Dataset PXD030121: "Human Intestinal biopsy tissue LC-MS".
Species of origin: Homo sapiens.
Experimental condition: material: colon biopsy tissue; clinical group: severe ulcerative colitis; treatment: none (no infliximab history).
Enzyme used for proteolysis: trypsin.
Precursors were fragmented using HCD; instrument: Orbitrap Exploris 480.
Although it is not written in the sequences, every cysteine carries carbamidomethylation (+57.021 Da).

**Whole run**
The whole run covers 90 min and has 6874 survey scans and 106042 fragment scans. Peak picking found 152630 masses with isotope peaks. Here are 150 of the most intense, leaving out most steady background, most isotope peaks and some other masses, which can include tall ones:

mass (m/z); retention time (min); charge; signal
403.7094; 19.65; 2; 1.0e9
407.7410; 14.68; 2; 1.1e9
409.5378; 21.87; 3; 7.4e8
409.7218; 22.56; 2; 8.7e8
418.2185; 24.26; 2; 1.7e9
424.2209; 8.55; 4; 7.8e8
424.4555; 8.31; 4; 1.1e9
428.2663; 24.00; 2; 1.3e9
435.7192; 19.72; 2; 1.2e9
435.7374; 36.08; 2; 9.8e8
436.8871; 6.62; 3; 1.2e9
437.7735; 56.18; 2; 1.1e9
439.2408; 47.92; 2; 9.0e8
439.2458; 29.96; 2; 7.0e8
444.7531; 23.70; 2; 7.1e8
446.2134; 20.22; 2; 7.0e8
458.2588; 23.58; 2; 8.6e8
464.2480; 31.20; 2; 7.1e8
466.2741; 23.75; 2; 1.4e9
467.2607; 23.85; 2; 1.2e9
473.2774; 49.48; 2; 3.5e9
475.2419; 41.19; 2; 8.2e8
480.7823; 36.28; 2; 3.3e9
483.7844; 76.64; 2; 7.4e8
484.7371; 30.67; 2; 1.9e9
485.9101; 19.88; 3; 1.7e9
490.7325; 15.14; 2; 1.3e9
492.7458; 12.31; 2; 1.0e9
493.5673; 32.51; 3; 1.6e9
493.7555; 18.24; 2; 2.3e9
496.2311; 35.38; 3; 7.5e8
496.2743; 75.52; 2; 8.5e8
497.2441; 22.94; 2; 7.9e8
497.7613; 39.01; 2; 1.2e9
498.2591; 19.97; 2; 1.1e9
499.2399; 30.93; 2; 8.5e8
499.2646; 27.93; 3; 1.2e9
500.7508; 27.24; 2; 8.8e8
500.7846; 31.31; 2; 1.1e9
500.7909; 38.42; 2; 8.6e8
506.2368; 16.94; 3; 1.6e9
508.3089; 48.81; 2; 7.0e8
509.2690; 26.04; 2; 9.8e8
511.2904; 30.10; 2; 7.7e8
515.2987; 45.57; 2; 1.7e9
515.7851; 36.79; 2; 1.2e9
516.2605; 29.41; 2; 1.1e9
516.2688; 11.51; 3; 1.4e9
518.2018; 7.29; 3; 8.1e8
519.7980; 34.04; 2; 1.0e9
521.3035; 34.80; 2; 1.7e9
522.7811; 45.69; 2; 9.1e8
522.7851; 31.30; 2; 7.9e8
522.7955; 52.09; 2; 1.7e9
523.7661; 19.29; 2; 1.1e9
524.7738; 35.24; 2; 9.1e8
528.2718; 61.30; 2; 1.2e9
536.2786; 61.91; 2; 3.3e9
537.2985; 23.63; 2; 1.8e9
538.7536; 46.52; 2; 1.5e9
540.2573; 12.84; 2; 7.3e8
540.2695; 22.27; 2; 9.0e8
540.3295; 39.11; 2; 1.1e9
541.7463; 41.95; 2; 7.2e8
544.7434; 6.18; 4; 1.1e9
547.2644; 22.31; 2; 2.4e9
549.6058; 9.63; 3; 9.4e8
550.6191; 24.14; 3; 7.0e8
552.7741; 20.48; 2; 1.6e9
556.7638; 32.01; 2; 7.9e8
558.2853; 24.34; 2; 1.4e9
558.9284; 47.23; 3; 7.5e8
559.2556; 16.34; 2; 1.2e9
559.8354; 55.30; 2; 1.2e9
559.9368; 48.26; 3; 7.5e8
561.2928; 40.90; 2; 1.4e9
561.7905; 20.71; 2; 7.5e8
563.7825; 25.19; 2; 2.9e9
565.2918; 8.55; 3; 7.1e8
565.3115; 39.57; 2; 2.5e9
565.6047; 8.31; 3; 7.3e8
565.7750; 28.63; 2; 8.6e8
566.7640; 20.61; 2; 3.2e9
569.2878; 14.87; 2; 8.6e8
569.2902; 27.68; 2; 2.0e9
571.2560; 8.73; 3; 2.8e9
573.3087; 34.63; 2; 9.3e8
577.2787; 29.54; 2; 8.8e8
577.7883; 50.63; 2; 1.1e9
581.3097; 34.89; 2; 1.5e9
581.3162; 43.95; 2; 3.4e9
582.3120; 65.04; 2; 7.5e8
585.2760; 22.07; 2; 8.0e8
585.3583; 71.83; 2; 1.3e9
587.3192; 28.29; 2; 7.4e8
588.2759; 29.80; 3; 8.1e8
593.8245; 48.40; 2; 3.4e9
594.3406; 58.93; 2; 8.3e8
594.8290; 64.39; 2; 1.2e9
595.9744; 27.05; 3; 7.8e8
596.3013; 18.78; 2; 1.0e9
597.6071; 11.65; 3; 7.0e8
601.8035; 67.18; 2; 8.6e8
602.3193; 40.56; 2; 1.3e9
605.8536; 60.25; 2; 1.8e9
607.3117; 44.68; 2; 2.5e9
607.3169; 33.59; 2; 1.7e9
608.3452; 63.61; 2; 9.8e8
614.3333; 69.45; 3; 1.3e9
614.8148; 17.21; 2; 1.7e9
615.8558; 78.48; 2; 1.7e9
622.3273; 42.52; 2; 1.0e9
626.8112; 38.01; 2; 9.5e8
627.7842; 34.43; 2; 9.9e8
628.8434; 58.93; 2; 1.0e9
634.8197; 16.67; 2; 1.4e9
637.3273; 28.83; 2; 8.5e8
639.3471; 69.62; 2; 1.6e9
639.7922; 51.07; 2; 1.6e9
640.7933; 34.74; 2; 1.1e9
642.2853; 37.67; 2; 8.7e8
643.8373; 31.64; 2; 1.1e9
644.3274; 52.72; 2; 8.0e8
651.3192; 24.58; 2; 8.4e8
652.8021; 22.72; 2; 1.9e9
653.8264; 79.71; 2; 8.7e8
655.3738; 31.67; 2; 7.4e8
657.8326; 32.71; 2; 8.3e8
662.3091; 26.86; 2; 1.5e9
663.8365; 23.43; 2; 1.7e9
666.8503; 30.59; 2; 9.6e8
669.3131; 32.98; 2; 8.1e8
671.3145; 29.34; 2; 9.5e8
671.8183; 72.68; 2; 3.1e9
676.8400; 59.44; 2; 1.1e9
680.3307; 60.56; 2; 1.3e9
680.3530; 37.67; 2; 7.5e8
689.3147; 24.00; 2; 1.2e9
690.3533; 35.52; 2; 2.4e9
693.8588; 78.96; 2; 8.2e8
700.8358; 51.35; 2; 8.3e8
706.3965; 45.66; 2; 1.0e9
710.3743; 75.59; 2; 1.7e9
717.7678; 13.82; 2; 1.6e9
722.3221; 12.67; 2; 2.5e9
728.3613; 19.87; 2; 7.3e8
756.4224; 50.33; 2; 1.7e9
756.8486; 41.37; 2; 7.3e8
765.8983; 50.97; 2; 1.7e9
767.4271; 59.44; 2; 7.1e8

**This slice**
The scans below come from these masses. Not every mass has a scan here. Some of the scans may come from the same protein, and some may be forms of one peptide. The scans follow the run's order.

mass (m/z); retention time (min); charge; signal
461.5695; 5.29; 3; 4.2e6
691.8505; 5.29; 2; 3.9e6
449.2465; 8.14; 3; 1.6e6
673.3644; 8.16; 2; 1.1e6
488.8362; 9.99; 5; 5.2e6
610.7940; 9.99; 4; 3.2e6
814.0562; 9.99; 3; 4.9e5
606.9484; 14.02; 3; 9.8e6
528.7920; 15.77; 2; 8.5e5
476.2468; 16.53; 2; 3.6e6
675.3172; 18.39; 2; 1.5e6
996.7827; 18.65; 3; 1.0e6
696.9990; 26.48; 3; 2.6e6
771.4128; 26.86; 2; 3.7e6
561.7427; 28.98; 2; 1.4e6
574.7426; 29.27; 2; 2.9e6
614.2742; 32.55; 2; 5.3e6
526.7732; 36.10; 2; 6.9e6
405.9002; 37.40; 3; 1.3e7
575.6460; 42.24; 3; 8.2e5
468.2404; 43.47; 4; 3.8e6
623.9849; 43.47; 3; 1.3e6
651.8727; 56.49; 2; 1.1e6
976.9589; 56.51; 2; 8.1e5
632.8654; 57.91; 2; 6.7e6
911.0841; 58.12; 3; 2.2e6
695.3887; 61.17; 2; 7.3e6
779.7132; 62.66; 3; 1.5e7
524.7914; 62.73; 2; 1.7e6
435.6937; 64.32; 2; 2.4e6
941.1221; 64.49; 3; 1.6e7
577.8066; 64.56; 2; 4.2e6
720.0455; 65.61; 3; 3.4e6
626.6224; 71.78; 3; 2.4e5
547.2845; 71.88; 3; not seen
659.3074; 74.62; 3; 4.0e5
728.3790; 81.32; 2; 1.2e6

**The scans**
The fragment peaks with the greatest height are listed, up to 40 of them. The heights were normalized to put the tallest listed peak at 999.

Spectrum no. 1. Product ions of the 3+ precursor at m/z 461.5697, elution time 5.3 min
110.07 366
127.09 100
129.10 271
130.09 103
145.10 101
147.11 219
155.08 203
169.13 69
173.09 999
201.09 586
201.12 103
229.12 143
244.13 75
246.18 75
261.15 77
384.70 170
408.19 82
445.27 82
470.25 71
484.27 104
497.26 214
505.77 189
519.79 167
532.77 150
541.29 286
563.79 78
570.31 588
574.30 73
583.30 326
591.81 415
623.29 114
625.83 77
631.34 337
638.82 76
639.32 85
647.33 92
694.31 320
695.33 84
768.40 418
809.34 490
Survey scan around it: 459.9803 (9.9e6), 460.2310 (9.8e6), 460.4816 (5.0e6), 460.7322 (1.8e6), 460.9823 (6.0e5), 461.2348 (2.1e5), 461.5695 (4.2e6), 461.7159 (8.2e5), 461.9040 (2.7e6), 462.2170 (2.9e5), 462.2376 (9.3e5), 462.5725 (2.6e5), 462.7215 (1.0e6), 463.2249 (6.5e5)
Sequence: AETAAK[Carbamyl]HGEAQVK, high
Fragment assignments: 173.09: a2+, 201.09: b2+, 768.40: y7+, 591.81: y11++, 110.07: Imm-H, 631.34: y6+, 583.30: y11-NH3++, 541.29: y10++, 129.10: y1-H2O+, 147.11: y1+, 497.26: y9-NH3++, 505.77: y9++, 384.70: y7++, 532.77: y10-NH3++, 130.09: y1-NH3+, 647.33: y12-H2O++, 445.27: y4+, 244.13: internal TAA, 246.18: y2+, 470.25: y8++

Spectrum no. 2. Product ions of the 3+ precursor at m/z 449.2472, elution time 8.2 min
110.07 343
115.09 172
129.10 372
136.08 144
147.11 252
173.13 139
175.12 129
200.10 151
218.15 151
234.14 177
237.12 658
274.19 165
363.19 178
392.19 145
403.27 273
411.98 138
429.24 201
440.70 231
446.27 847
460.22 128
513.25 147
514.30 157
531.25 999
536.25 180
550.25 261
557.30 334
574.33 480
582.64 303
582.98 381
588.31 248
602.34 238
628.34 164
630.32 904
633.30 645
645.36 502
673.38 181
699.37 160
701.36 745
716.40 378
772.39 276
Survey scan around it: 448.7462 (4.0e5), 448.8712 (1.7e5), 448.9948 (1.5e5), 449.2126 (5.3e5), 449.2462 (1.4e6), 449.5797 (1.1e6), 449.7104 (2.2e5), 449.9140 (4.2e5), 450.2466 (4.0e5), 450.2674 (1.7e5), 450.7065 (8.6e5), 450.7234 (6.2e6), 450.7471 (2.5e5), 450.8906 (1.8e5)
Sequence: KAMEAVAAQGK[Carbamyl]AK, high
Fragment assignments: 531.25: b5+, 630.32: b6+, 446.27: y4+, 701.36: b7+, 645.36: y6+, 574.33: y5+, 716.40: y7+, 129.10: y1-H2O+, 557.30: y5-NH3+, 772.39: b8+, 147.11: y1+, 429.24: y4-NH3+, 628.34: y6-NH3+, 699.37: y7-NH3+, 218.15: y2+, 200.10: internal AQ, 513.25: b5-H2O+, 460.22: b4+

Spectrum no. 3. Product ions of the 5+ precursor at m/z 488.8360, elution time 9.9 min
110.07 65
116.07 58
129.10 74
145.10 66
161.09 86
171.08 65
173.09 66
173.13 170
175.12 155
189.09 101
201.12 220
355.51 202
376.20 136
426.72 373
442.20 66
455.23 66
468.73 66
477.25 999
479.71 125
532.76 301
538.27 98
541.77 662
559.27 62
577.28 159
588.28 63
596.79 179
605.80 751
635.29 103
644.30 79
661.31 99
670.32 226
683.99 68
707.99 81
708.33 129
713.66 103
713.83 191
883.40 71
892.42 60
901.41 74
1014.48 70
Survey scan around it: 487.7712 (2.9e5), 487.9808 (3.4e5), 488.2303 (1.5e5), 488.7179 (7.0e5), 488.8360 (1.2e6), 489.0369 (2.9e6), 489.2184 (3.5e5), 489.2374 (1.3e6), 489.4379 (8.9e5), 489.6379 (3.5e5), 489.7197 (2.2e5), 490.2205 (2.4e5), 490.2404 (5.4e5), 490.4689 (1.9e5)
Sequence: ISTAFHTQQSEGAETTGRPHER, very high
Fragment assignments: 477.25: y8++, 605.80: y11++, 541.77: y9++, 426.72: y7++, 532.76: y9-H2O++, 670.32: y12++, 201.12: b2+, 713.83: y13++, 596.79: y11-H2O++, 173.13: a2+, 577.28: y10++, 175.12: y1+, 376.20: y6++, 635.29: b12-H2O++, 713.66: y19+++, 189.09: internal ST, 661.31: y12-H2O++, 538.27: y4+, 161.09: internal ST-CO, 644.30: b12++, 883.40: y16-H2O++, 173.09: internal TA, 145.10: internal TA-CO, 468.73: y8-NH3++, 110.07: Imm-H, 171.08: internal ST-H2O, 892.42: y16++

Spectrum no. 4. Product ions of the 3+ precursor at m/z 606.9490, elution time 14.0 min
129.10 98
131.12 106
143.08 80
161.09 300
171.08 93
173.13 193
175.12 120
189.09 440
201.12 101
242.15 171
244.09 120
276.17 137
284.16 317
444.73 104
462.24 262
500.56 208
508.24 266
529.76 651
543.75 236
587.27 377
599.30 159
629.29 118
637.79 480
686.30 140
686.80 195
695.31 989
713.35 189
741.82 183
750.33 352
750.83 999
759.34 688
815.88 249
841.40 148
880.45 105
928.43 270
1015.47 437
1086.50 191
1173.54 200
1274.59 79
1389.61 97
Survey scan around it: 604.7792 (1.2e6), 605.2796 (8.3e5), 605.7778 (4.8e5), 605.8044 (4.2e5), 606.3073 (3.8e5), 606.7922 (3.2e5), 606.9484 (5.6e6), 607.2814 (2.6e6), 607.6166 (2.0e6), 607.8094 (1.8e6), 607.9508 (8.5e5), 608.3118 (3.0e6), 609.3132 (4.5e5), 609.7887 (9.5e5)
Sequence: TSIQDTSASSQNHWTR, very high
Fragment assignments: 750.83: y13-NH3++, 695.31: y12++, 759.34: y13++, 637.79: y11++, 189.09: b2+, 1015.47: y8+, 587.27: y10++, 750.33: y13-H2O++, 284.16: b3-H2O+, 161.09: a2+, 928.43: y7+, 508.24: y8++, 462.24: y3+, 815.88: y14++, 543.75: y9++, 1173.54: y10+, 686.80: y12-NH3++, 173.13: internal SI-CO, 1086.50: y9+, 713.35: y5+, 242.15: internal IQ, 599.30: y4+, 841.40: y6+, 686.30: y12-H2O++, 276.17: y2+, 175.12: y1+, 244.09: internal QD, 201.12: internal SI, 1389.61: y12+, 171.08: b2-H2O+, 1274.59: y11+

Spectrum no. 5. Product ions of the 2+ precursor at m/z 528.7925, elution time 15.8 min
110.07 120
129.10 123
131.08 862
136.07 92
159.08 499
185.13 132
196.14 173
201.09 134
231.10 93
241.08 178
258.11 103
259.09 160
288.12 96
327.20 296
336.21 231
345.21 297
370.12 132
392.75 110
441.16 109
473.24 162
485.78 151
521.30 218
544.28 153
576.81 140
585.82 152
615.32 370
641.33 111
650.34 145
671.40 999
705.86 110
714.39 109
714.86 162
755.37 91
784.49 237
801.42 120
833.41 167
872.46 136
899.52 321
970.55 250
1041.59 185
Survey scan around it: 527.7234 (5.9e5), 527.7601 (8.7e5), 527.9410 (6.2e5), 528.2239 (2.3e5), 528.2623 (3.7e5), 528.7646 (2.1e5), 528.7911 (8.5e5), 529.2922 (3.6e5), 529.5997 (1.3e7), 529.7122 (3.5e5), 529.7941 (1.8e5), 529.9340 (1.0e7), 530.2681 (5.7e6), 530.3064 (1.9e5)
Sequence: LAASVAAPGSGR, high
Fragment assignments: 615.32: y7+, 473.24: y5+, 544.28: y6+, 872.46: y10+, 185.13: b2+, 801.42: y9+, 714.39: y8+

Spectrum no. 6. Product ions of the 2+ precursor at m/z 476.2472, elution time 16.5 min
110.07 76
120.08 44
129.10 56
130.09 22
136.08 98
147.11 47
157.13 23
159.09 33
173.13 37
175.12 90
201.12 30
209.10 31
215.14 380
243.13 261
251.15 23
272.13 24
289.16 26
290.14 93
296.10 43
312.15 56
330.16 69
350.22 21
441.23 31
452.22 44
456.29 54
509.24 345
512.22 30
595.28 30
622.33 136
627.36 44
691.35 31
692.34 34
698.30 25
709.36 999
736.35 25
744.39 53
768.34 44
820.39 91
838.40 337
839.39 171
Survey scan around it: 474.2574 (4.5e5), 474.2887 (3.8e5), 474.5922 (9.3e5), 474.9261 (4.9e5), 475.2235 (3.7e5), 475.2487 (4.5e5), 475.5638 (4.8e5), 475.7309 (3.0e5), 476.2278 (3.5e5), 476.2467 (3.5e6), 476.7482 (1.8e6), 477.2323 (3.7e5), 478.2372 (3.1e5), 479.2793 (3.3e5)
Sequence: IESLGYNR, very high
Fragment assignments: 709.36: y6+, 215.14: a2+, 509.24: y4+, 838.40: y7+, 243.13: b2+, 622.33: y5+, 136.08: Imm-Y, 820.39: y7-H2O+, 175.12: y1+, 330.16: b3+, 312.15: b3-H2O+, 452.22: y3+, 173.13: internal SL-CO, 692.34: y6-NH3+, 691.35: y6-H2O+, 201.12: internal SL, 289.16: y2+, 272.13: y2-NH3+

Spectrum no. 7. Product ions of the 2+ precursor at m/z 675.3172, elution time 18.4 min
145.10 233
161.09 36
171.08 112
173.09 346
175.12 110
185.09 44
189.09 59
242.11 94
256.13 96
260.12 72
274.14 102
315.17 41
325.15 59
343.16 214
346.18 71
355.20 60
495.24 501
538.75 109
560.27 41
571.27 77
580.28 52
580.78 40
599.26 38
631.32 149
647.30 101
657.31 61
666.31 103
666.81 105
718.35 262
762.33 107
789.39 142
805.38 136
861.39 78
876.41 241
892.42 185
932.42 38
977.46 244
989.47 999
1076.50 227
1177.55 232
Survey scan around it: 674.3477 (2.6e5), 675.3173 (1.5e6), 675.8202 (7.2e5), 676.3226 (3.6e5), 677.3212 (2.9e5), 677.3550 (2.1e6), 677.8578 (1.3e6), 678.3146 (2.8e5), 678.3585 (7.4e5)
Sequence: TATSPSSSPMLDR, very high
Fragment assignments: 989.47: y9+, 495.24: y9++, 173.09: b2+, 718.35: y6+, 145.10: a2+, 1177.55: y11+, 1076.50: y10+, 343.16: b4-H2O+, 892.42: y8+, 631.32: y5+, 805.38: y7+, 171.08: internal TS-H2O, 175.12: y1+, 538.75: y10++, 666.81: precursor-H2O++ isotope, 666.31: precursor-H2O++, 274.14: b3+, 256.13: b3-H2O+, 242.11: internal ATS-H2O, 260.12: internal ATS, 189.09: internal TS, 185.09: internal SP, 161.09: internal TS-CO

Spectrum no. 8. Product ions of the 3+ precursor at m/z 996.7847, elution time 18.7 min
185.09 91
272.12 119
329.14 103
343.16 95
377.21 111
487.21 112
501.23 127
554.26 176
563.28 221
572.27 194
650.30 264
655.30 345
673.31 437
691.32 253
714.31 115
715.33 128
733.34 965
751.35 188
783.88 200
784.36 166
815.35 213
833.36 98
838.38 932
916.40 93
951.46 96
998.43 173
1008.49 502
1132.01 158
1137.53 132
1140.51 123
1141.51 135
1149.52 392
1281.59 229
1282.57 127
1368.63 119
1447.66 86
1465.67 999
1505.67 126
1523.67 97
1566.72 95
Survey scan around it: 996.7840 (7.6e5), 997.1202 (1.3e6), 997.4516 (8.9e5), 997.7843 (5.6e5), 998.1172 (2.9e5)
Sequence: TTSAGTATPSSSGASGTTPSGSEGISTSGETTR, high
Fragment assignments: 1465.67: y15+, 733.34: y15++, 838.38: y8+, 1008.49: y10+, 673.31: b8-H2O+, 1149.52: y25++, 650.30: y6+, 691.32: b8+, 1281.59: y13+, 563.28: y5+, 783.88: y16++, 572.27: b7-H2O+, 751.35: y7+, 1137.53: y11+, 501.23: b6-H2O+, 1505.67: b18-H2O+, 1140.51: y25-H2O++, 272.12: b3-H2O+, 1368.63: y14+, 487.21: internal PSSSGA, 377.21: y3+, 329.14: internal PSGS, 1523.67: b18+, 951.46: y9+, 343.16: b4-H2O+, 1566.72: y16+, 185.09: b2-H2O+, 1447.66: y15-H2O+

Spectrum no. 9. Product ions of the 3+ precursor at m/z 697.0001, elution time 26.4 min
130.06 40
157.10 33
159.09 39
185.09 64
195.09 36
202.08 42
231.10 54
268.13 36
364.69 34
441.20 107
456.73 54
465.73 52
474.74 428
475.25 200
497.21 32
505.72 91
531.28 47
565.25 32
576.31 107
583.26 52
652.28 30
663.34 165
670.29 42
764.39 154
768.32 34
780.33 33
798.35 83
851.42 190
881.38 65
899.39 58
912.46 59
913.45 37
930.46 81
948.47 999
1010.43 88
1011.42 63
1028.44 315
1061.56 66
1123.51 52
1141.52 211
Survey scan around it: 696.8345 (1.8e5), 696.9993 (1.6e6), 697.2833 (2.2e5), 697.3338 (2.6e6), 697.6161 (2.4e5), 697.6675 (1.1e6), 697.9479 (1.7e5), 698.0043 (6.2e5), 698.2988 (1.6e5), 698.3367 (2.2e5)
Sequence: GHTTWSQTELPSTSTGAATR, very high
Fragment assignments: 948.47: y10+, 474.74: y10++, 1028.44: b9+, 1141.52: b10+, 851.42: y9+, 663.34: y7+, 764.39: y8+, 576.31: y6+, 441.20: b8-H2O++, 505.72: b9-H2O++, 1010.43: b9-H2O+, 798.35: b7+, 930.46: y10-H2O+, 1061.56: y11+, 881.38: b8-H2O+, 185.09: internal PS, 1011.42: b9-NH3+, 231.10: internal TE, 1123.51: b10-H2O+, 465.73: y10-H2O++, 583.26: b5+, 531.28: y11++, 670.29: b6+, 159.09: Imm-W, 195.09: b2+, 780.33: b7-H2O+, 157.10: internal PS-CO, 565.25: b5-H2O+, 652.28: b6-H2O+

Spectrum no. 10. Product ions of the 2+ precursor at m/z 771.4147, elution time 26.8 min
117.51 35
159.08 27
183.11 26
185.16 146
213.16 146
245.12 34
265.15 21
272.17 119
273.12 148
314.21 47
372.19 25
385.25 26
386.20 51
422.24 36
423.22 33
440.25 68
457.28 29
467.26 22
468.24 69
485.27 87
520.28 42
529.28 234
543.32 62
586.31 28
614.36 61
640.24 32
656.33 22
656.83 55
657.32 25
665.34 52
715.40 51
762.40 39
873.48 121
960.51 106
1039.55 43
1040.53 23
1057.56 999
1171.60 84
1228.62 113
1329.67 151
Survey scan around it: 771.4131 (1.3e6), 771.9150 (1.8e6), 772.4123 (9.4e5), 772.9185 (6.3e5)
Sequence: LVTGNPSTGTAGTIPR, very high
Fragment assignments: 1057.56: y11+, 529.28: y11++, 1329.67: y14+, 273.12: internal TGN, 213.16: b2+, 185.16: a2+, 873.48: y9+, 272.17: y2+, 1228.62: y13+, 960.51: y10+, 485.27: b5+, 1171.60: y12+, 468.24: b5-NH3+, 543.32: y5+, 614.36: y6+, 656.83: y14-NH3++, 665.34: y14++, 715.40: y7+, 314.21: b3+, 1039.55: y11-H2O+, 520.28: y11-H2O++, 457.28: a5+, 586.31: y12++, 159.08: internal TG, 385.25: y3+, 372.19: internal VTGN, 1040.53: y11-NH3+, 656.33: y14-H2O++, 467.26: b5-H2O+

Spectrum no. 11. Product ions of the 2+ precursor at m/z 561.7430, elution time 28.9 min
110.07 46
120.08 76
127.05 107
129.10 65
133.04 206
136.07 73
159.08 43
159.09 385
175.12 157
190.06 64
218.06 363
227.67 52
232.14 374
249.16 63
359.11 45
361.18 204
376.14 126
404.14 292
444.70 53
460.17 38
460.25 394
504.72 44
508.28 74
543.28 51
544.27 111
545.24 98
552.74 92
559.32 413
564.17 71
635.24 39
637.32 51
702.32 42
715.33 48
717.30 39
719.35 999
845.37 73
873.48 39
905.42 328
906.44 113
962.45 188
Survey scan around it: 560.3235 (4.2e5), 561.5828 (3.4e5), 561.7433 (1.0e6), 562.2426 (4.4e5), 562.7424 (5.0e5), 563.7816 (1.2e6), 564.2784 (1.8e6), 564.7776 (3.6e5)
Sequence: CGWCVVEGR, very high
Fragment assignments: 719.35: y6+, 559.32: y5+, 460.25: y4+, 159.09: Imm-W, 232.14: y2+, 218.06: b2+, 905.42: y7+, 404.14: b3+, 133.04: a1+, 361.18: y3+, 962.45: y8+, 175.12: y1+, 376.14: a3+, 552.74: precursor-H2O++, 564.17: b4+, 190.06: a2+, 444.70: y7-NH3++, 702.32: y6-NH3+

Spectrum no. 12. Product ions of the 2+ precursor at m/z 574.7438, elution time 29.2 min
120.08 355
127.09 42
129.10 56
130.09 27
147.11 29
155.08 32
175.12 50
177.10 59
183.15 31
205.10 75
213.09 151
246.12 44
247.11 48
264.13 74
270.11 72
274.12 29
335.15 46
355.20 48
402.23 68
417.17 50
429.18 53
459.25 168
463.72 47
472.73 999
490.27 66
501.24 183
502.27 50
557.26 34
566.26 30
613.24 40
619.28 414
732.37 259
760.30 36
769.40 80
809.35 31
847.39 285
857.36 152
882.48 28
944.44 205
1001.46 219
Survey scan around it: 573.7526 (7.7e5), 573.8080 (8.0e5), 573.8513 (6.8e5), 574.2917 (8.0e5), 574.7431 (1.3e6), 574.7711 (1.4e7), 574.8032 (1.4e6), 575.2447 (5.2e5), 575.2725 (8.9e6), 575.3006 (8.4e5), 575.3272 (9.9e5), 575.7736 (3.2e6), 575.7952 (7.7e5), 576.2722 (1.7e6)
Sequence: QYPFYDCR, high
Fragment assignments: 120.08: Imm-F, 857.36: y6+, 264.13: a2+, 429.18: y6++, 175.12: y1+, 335.15: y2+, 613.24: y4+, 760.30: y5+, 274.12: b2-H2O+

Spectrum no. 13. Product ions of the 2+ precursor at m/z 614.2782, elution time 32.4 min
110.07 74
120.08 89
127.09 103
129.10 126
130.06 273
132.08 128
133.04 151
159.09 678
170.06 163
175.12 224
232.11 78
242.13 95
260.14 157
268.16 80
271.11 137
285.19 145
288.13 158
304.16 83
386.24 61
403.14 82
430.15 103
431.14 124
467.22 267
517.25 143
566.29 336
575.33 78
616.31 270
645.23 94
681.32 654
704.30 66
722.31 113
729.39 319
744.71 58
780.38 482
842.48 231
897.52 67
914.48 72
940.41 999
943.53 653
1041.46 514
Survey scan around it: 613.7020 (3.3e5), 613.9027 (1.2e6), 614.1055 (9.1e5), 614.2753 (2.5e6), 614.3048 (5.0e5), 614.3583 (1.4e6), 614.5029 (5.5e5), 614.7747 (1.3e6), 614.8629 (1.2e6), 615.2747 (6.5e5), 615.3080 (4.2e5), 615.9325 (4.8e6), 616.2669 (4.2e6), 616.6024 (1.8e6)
Sequence: WTCVDVYER, high
Fragment assignments: 940.41: y7+, 159.09: Imm-W, 681.32: y5+, 1041.46: y8+, 780.38: y6+, 566.29: y4+, 467.22: y3+, 175.12: y1+, 288.13: b2+, 260.14: a2+, 133.04: Imm-C(cam), 430.15: b3-H2O+, 304.16: y2+

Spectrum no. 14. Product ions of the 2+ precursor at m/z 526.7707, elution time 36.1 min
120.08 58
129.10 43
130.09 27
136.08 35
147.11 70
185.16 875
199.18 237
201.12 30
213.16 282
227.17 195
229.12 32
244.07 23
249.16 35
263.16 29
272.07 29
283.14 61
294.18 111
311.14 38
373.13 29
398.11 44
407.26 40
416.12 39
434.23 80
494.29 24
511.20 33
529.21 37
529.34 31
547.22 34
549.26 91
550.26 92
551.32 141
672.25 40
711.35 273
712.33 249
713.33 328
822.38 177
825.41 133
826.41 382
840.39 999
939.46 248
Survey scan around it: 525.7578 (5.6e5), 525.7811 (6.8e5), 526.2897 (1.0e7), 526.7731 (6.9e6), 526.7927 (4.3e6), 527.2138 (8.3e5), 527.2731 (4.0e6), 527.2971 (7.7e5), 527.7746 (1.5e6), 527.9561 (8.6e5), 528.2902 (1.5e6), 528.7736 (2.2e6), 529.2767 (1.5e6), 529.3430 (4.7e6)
Sequence: LVECGSLFK, high
Fragment assignments: 840.39: y7+, 185.16: a2+, 213.16: b2+, 711.35: y6+, 939.46: y8+, 822.38: y7-H2O+, 551.32: y5+, 294.18: y2+, 147.11: y1+, 120.08: Imm-F, 129.10: y1-H2O+, 407.26: y3+, 229.12: internal VE, 201.12: internal SL, 130.09: y1-NH3+, 494.29: y4+

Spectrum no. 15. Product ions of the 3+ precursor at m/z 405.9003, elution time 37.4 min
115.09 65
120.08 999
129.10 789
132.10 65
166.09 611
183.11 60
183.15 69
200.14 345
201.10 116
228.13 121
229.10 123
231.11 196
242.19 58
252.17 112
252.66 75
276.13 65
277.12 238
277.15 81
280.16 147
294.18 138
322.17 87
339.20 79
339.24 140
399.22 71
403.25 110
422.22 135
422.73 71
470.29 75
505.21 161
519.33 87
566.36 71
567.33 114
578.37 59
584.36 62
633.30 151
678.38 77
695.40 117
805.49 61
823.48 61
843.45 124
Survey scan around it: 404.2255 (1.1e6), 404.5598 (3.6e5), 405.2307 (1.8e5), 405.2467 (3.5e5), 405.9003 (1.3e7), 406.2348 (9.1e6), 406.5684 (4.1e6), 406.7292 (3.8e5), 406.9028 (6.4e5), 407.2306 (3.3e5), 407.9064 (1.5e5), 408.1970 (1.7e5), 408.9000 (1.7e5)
Sequence: NLKPIKPMQF, moderate
Fragment assignments: 120.08: Imm-F, 166.09: y1+, 200.14: a2+, 277.12: y2-NH3+, 505.21: y4-NH3+, 633.30: y5-NH3+, 422.22: y7-NH3++, 843.45: y7-NH3+, 229.10: internal PM, 228.13: b2+, 201.10: internal PM-CO, 567.33: internal PIKPM, 339.20: b3-NH3+, 566.36: b5+, 276.13: y2-H2O+, 242.19: internal LK

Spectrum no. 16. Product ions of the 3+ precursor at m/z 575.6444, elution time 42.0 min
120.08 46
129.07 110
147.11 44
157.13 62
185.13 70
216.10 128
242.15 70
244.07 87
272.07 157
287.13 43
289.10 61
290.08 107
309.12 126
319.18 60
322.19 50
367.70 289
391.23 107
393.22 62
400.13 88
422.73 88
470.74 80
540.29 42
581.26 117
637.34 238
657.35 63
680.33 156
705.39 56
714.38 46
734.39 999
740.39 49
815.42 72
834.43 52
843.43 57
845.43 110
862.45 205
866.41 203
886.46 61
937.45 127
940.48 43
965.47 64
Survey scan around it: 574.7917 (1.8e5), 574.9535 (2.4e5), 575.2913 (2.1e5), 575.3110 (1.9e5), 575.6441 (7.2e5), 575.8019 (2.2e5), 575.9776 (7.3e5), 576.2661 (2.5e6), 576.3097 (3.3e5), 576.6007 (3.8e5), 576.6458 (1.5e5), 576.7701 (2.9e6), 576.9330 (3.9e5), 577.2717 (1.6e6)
Sequence: LQLEQQVATGPALDNK, high
Fragment assignments: 815.42: y8+, 242.15: b2+, 657.35: y6+, 886.46: y9+, 740.39: b6+, 714.38: y7+, 147.11: y1+

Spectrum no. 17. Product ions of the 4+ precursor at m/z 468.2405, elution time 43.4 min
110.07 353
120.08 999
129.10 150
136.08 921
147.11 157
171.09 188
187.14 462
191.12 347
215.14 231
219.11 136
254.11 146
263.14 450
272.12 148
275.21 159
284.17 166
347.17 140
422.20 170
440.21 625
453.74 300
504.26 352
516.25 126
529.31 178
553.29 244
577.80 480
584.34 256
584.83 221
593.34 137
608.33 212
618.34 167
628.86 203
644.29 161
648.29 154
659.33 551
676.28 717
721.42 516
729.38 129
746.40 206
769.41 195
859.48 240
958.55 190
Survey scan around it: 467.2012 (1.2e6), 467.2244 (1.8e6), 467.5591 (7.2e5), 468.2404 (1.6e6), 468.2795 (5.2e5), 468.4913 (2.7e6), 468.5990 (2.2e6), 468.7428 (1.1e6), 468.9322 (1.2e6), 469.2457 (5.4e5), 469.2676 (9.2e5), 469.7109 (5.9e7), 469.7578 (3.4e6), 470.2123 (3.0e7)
Sequence: PSSPALYFTHDASLVHK, very high
Fragment assignments: 120.08: Imm-F, 136.08: Imm-Y, 440.21: b5+, 659.33: y11++, 577.80: y10++, 110.07: Imm-H, 504.26: y9++, 453.74: y8++, 553.29: b6+, 769.41: y7+, 422.20: b5-H2O+, 284.17: y2+, 644.29: b12++, 147.11: y1+, 129.10: y1-H2O+, 272.12: b3+, 254.11: b3-H2O+

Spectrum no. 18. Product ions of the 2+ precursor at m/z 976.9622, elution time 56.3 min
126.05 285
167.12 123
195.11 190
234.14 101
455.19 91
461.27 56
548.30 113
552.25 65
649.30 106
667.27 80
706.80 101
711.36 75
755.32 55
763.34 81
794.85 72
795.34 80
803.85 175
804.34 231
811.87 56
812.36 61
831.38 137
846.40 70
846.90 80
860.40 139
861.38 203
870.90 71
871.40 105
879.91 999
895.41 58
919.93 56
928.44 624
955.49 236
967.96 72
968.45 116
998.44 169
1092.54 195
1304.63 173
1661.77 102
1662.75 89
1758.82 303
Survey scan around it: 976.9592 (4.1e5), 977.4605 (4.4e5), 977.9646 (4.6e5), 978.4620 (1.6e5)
Sequence: PPPPMEPDHPFYSNISK, very high
Fragment assignments: 879.91: y15++, 928.44: y16++, 1758.82: y15+, 955.49: y8+, 804.34: b14++ isotope, 861.38: b8+, 1092.54: y9+, 195.11: b2+, 803.85: b14++, 1304.63: y11+, 998.44: b9+, 860.40: b15++, 831.38: y14++, 167.12: a2+, 968.45: precursor-NH3++, 548.30: y5+, 649.30: b6+, 871.40: y15-NH3++, 1661.77: y14+, 234.14: y2+, 455.19: internal PPME, 667.27: internal PPMEPD, 795.34: b14-NH3++, 711.36: y6+, 967.96: precursor-H2O++, 794.85: b14-H2O++, 870.90: y15-H2O++, 552.25: internal PPPME, 895.41: b16-NH3++, 461.27: y4+, 919.93: y16-NH3++

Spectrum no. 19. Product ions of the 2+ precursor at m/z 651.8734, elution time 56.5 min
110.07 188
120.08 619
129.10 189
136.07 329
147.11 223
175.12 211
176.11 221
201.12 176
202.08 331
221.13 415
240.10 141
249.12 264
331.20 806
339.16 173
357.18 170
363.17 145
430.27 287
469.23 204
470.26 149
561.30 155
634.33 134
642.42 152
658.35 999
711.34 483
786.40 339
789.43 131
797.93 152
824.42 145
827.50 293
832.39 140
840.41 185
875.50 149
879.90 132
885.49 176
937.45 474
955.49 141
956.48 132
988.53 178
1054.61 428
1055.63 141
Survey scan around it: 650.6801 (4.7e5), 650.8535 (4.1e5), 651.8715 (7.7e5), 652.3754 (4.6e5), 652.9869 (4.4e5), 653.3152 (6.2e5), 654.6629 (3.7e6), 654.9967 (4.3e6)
Sequence: FTGGLGQLVVPSK, very high
Fragment assignments: 331.20: y3+, 120.08: Imm-F, 1054.61: y11+, 221.13: a2+, 827.50: y8+, 430.27: y4+, 249.12: b2+, 147.11: y1+, 129.10: y1-H2O+, 642.42: y6+, 363.17: b4+

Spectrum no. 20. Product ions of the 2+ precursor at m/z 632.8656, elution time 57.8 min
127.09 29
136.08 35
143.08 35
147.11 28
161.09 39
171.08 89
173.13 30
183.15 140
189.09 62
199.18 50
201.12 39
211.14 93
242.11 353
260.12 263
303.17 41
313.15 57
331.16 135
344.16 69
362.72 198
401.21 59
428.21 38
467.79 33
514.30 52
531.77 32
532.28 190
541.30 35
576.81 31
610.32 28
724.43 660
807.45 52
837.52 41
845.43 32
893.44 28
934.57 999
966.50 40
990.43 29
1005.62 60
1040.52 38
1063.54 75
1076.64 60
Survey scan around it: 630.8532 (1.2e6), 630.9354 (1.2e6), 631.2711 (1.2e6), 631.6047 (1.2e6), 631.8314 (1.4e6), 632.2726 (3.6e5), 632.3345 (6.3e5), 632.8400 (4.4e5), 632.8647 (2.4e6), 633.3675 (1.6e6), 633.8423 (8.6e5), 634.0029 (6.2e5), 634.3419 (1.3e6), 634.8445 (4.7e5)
Sequence: STAAPIPILPER, very high
Fragment assignments: 934.57: y8+, 724.43: y6+, 242.11: b3-H2O+, 260.12: b3+, 362.72: y6++, 183.15: internal PI-CO, 331.16: b4+, 211.14: internal PI, 171.08: b2-H2O+, 189.09: b2+, 1076.64: y10+, 1005.62: y9+, 401.21: y3+, 313.15: b4-H2O+, 514.30: y4+, 303.17: a4+, 837.52: y7+, 161.09: a2+, 428.21: b5+, 541.30: b6+, 143.08: internal AA, 467.79: y8++

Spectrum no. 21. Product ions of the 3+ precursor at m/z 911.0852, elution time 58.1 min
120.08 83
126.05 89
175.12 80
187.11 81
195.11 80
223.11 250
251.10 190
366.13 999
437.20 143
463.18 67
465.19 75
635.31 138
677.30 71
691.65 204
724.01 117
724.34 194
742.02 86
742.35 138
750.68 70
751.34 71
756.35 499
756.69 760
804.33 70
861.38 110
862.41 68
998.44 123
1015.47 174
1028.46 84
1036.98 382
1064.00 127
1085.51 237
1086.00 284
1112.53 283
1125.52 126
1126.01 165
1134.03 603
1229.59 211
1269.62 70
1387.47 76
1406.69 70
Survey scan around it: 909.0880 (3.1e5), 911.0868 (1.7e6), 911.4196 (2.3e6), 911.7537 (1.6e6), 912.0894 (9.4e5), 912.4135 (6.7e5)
Sequence: none found

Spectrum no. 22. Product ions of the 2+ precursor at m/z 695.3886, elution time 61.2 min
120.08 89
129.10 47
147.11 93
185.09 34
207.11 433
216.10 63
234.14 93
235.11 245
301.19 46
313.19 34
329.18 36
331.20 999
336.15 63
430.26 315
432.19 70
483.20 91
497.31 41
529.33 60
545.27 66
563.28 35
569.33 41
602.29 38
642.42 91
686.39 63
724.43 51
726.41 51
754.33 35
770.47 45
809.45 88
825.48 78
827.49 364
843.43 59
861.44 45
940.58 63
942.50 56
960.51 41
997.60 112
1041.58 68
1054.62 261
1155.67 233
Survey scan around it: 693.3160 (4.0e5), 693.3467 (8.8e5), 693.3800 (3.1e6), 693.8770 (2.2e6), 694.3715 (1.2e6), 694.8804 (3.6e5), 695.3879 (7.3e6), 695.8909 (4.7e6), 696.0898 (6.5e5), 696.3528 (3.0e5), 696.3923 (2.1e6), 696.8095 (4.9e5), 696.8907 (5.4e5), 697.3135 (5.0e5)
Against scan 19, the neutral mass is about 87.03 Da heavier. Shared peaks include that scan's y1+, y3+, y4+, y6+, y8+ and y11+. Shifted by that mass: that scan's b2+ to 336.15 (b3+ here).
Sequence: SFTGGLGQLVVPSK, very high
Fragment assignments: 331.20: y3+, 207.11: a2+, 827.49: y8+, 430.26: y4+, 1054.62: y11+, 235.11: b2+, 1155.67: y12+, 997.60: y10+, 234.14: y2+, 147.11: y1+, 642.42: y6+, 120.08: Imm-F, 432.19: b5-H2O+, 1041.58: b11-H2O+, 545.27: b6-H2O+, 336.15: b3+, 216.10: internal TGG, 686.39: precursor-H2O++, 940.58: y9+, 529.33: y5+, 843.43: b9-H2O+, 942.50: b10-H2O+, 129.10: y1-H2O+, 861.44: b9+, 770.47: y7+, 569.33: y12-H2O++, 960.51: b10+, 602.29: b7-H2O+, 329.18: internal TGGL, 563.28: b6+, 185.09: internal PS, 313.19: y3-H2O+

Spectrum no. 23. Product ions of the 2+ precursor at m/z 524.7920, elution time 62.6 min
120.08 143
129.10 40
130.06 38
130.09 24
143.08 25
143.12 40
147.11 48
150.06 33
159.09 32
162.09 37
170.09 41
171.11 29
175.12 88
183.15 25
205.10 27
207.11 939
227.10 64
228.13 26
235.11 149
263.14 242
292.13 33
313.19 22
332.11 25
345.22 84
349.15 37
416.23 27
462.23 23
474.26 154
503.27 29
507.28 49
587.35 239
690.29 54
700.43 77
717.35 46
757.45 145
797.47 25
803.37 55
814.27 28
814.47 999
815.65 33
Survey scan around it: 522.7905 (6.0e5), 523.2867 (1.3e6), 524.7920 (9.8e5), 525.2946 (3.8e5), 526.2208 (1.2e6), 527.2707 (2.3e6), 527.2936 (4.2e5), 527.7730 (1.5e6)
Sequence: SFGGLLEGIR, very high
Fragment assignments: 814.47: y8+, 207.11: a2+, 587.35: y5+, 474.26: y4+, 235.11: b2+, 757.45: y7+, 120.08: Imm-F, 175.12: y1+, 345.22: y3+, 700.43: y6+, 143.12: internal GL-CO, 349.15: b4+, 292.13: b3+, 171.11: internal GL, 205.10: internal FG, 228.13: internal GGL, 462.23: b5+

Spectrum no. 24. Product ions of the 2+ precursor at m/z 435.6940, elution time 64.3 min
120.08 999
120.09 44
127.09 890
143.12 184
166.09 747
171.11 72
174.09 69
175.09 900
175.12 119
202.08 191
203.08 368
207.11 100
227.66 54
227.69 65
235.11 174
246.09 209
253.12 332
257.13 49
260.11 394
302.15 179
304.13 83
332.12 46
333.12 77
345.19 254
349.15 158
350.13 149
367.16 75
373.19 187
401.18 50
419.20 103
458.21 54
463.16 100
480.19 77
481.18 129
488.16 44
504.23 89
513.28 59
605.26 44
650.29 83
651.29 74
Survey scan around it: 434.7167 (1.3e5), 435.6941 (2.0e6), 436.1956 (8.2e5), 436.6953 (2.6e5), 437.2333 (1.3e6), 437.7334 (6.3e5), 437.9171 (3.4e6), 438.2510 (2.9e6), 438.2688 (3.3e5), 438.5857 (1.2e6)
Sequence: AMGIMNSF, very high
Fragment assignments: 120.08: Imm-F, 175.09: a2+, 166.09: y1+, 260.11: b3+, 203.08: b2+, 253.12: y2+, 345.19: a4+, 246.09: internal MN, 202.08: internal NS, 373.19: b4+, 143.12: internal GI-CO, 302.15: internal MGI, 235.11: y2-H2O+, 349.15: y3-H2O+, 350.13: y3-NH3+, 481.18: y4-NH3+, 504.23: b5+, 650.29: y6-H2O+, 480.19: y4-H2O+, 333.12: internal MNS, 367.16: y3+, 171.11: internal GI, 174.09: internal NS-CO

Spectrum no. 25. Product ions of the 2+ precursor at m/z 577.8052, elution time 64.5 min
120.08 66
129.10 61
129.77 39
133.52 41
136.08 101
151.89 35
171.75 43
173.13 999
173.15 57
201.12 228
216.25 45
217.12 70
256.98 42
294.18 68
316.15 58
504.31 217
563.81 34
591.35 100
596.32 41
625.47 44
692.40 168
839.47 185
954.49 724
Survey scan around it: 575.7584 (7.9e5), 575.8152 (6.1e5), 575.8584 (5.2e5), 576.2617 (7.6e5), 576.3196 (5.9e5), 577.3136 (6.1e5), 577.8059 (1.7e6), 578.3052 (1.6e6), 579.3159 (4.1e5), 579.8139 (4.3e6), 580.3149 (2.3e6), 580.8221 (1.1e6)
Sequence: TVDFTSPLFK, very high
Fragment assignments: 173.13: a2+, 954.49: y8+, 201.12: b2+, 504.31: y4+, 839.47: y7+, 692.40: y6+, 591.35: y5+, 294.18: y2+, 120.08: Imm-F, 129.10: y1-H2O+, 316.15: b3+

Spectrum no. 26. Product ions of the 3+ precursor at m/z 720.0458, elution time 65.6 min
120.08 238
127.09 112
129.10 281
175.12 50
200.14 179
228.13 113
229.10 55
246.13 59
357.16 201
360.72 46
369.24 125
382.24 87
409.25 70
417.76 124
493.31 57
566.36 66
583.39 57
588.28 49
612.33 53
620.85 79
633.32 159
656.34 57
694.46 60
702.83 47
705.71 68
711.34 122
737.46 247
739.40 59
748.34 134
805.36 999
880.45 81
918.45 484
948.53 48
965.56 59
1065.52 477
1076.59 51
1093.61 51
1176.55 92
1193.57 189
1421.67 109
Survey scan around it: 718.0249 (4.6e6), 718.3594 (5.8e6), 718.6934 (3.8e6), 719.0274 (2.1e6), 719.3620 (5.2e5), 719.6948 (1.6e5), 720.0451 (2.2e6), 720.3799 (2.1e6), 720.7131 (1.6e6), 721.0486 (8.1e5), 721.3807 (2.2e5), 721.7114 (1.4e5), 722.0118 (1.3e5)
Sequence: NLKPIK[Carbamyl]PMQFLGDEETVR, high
Fragment assignments: 805.36: y7+, 918.45: y8+, 1065.52: y9+, 737.46: b6+, 120.08: Imm-F, 357.16: internal PMQ, 1193.57: y10+, 200.14: a2+, 633.32: y5+, 748.34: y6+, 369.24: b6++, 417.76: b7++, 711.34: y12++, 228.13: b2+, 1421.67: y12+, 1176.55: y10-NH3+, 382.24: internal PIK[Carbamyl], 620.85: b10++, 409.25: b7-NH3++, 566.36: b5+, 965.56: b8+, 229.10: internal PM, 612.33: b10-NH3++, 1093.61: b9+, 1076.59: b9-NH3+, 175.12: y1+, 588.28: y10-H2O++, 948.53: b8-NH3+, 702.83: y12-NH3++, 360.72: b6-NH3++

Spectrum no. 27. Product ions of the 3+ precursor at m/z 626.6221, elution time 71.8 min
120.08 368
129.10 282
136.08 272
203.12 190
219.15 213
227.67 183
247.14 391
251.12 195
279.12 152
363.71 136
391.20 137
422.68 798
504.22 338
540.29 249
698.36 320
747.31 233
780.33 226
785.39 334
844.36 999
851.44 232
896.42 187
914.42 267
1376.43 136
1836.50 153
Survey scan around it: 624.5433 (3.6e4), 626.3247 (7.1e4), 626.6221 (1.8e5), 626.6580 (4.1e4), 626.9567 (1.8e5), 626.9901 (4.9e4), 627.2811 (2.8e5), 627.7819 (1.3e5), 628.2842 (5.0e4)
Sequence: FMEPVTMQESGTFAFR, high
Fragment assignments: 120.08: Imm-F, 785.39: y7+, 698.36: y6+, 914.42: y8+, 540.29: y4+, 251.12: a2+, 896.42: y8-H2O+, 279.12: b2+

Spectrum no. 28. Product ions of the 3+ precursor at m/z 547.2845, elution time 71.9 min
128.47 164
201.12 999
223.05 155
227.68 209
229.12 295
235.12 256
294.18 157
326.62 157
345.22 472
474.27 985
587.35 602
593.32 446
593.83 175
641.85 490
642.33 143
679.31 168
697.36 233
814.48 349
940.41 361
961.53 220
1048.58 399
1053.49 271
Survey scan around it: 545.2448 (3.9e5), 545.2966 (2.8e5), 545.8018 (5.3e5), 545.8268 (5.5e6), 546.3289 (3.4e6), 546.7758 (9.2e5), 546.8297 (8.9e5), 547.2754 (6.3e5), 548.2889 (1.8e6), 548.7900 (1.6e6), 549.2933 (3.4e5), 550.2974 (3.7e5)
Compared with scan 23, the neutral mass is about 591.26 Da heavier. Recurring here: that scan's y3+, y4+, y5+ and y8+. Shifted by that mass: that scan's b4+ to 940.41 (b9+ here), b5+ to 1053.49 (b10+ here).
Sequence: DLEPHSFGGLLEGIR, very high
Fragment assignments: 201.12: a2+, 474.27: y4+, 587.35: y5+, 641.85: y12++, 345.22: y3+, 593.32: y11++, 1048.58: y10+, 940.41: b9+, 814.48: y8+, 229.12: b2+, 1053.49: b10+, 235.12: internal PH, 697.36: y13-H2O++, 961.53: y9+, 679.31: b6+, 294.18: y5++

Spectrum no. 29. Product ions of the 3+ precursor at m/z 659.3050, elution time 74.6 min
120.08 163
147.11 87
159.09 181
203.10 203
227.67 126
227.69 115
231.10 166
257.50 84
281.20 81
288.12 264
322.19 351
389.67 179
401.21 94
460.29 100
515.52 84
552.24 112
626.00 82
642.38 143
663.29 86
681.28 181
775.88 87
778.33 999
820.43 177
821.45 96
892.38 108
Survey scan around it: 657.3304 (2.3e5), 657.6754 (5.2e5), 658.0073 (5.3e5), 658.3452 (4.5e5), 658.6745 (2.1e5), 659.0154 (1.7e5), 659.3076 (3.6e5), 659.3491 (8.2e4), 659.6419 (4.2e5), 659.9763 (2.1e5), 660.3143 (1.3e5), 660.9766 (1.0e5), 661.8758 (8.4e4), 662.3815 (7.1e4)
Sequence: TEGLLGVWNNNPEDDFR, very high
Fragment assignments: 778.33: y6+, 322.19: y2+, 288.12: b3+, 203.10: a2+, 681.28: y5+, 159.09: Imm-W, 389.67: y6++, 231.10: b2+, 120.08: Imm-F, 552.24: y4+, 892.38: y7+, 401.21: b4+

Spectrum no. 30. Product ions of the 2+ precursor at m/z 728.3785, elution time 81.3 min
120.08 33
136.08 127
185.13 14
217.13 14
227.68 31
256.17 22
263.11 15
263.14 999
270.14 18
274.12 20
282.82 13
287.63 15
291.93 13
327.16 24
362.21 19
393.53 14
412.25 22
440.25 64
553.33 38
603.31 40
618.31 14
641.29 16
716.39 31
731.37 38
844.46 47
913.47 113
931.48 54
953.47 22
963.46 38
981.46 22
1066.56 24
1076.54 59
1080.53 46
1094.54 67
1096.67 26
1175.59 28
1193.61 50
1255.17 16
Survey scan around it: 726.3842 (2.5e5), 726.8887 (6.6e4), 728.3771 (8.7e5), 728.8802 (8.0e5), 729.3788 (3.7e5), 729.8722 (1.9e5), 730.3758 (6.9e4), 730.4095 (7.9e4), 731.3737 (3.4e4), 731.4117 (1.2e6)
Sequence: IPTAGIYGASYVPF, very high
Fragment assignments: 263.14: y2+, 136.08: Imm-Y, 913.47: b10-H2O+, 1094.54: b11+, 440.25: b5+, 1076.54: b11-H2O+, 931.48: b10+, 1193.61: b12+, 844.46: b9+, 603.31: internal PTAGIY, 553.33: b6+, 120.08: Imm-F, 716.39: b7+, 1175.59: b12-H2O+, 327.16: internal PTAG, 1066.56: a11+, 412.25: a5+, 362.21: y3+, 270.14: internal PTA

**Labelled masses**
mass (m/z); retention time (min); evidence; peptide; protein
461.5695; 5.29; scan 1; AETAAK[Carbamyl]HGEAQVK; PGAM1 (or a close relative)
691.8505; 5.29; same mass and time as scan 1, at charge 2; AETAAK[Carbamyl]HGEAQVK; PGAM1 (or a close relative)
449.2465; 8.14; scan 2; KAMEAVAAQGK[Carbamyl]AK; PGAM1 (or a close relative)
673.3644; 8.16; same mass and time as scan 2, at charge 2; KAMEAVAAQGK[Carbamyl]AK; PGAM1 (or a close relative)
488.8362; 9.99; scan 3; ISTAFHTQQSEGAETTGRPHER; MUC4
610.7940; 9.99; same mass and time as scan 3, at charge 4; ISTAFHTQQSEGAETTGRPHER; MUC4
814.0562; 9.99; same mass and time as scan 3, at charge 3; ISTAFHTQQSEGAETTGRPHER; MUC4
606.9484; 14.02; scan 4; TSIQDTSASSQNHWTR; MUC4
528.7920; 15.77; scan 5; LAASVAAPGSGR; PLXNB2
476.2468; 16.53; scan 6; IESLGYNR; ALG13
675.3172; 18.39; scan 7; TATSPSSSPMLDR; MUC4
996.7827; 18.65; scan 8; TTSAGTATPSSSGASGTTPSGSEGISTSGETTR; MUC4
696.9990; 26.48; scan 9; GHTTWSQTELPSTSTGAATR; MUC4
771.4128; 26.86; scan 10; LVTGNPSTGTAGTIPR; MUC4
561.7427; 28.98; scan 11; CGWCVVEGR; PLXNB2
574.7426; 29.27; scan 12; QYPFYDCR; PLXNB2
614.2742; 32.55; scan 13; WTCVDVYER; TSC22D4
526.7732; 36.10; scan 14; LVECGSLFK; PLXNB2
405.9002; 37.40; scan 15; NLKPIKPMQF (uncertain); PGAM1 (or a close relative), if the peptide is right
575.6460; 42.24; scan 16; LQLEQQVATGPALDNK; PLXNB2
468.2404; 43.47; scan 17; PSSPALYFTHDASLVHK; TSC22D4
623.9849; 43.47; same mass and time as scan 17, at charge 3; PSSPALYFTHDASLVHK; TSC22D4
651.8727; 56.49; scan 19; FTGGLGQLVVPSK; TSC22D4
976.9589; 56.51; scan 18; PPPPMEPDHPFYSNISK; PGAM1 (or a close relative)
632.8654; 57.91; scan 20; STAAPIPILPER; MUC4
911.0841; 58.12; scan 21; unknown; -
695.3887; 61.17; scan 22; SFTGGLGQLVVPSK; TSC22D4
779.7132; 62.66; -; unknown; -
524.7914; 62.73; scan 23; SFGGLLEGIR; TSC22D4
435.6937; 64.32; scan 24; AMGIMNSF; H2BC26 (or a close relative)
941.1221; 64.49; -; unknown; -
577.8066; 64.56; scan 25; TVDFTSPLFK; MUC4
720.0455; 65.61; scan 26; NLKPIK[Carbamyl]PMQFLGDEETVR; PGAM1
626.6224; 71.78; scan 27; FMEPVTMQESGTFAFR; PLXNB2
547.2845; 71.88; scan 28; DLEPHSFGGLLEGIR; TSC22D4
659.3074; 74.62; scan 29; TEGLLGVWNNNPEDDFR; MUC4
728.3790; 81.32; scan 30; IPTAGIYGASYVPF; RBM47

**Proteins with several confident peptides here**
- Scans 1, 2, 18 and 26: 4 peptides of Phosphoglycerate mutase 1 (PGAM1, P18669). These scans cover residues 101-113, 122-138 and 223-253 of its 254 residues. 3 of the peptides could also come from a close relative. Scan 15 may belong here too.
- Scans 3, 4, 7, 8, 9, 10, 20, 25 and 29: 9 peptides of Mucin-4 (MUC4, Q99102). These scans cover residues 186-201, 447-468, 496-531, 592-604, 797-829, 4303-4314, 4334-4343 and 4833-4849 of its 5412 residues.
- Scans 5, 11, 12, 14, 16 and 27: 6 peptides of Plexin-B2 (PLXNB2, O15031). These scans cover residues 61-76, 109-117, 280-291, 486-494, 609-616 and 709-724 of its 1838 residues.
- Scans 13, 17, 19, 22, 23 and 28: 6 peptides of TSC22 domain family protein 4 (TSC22D4, Q9Y3Q8). These scans cover residues 90-113, 165-178 and 262-278 of its 395 residues.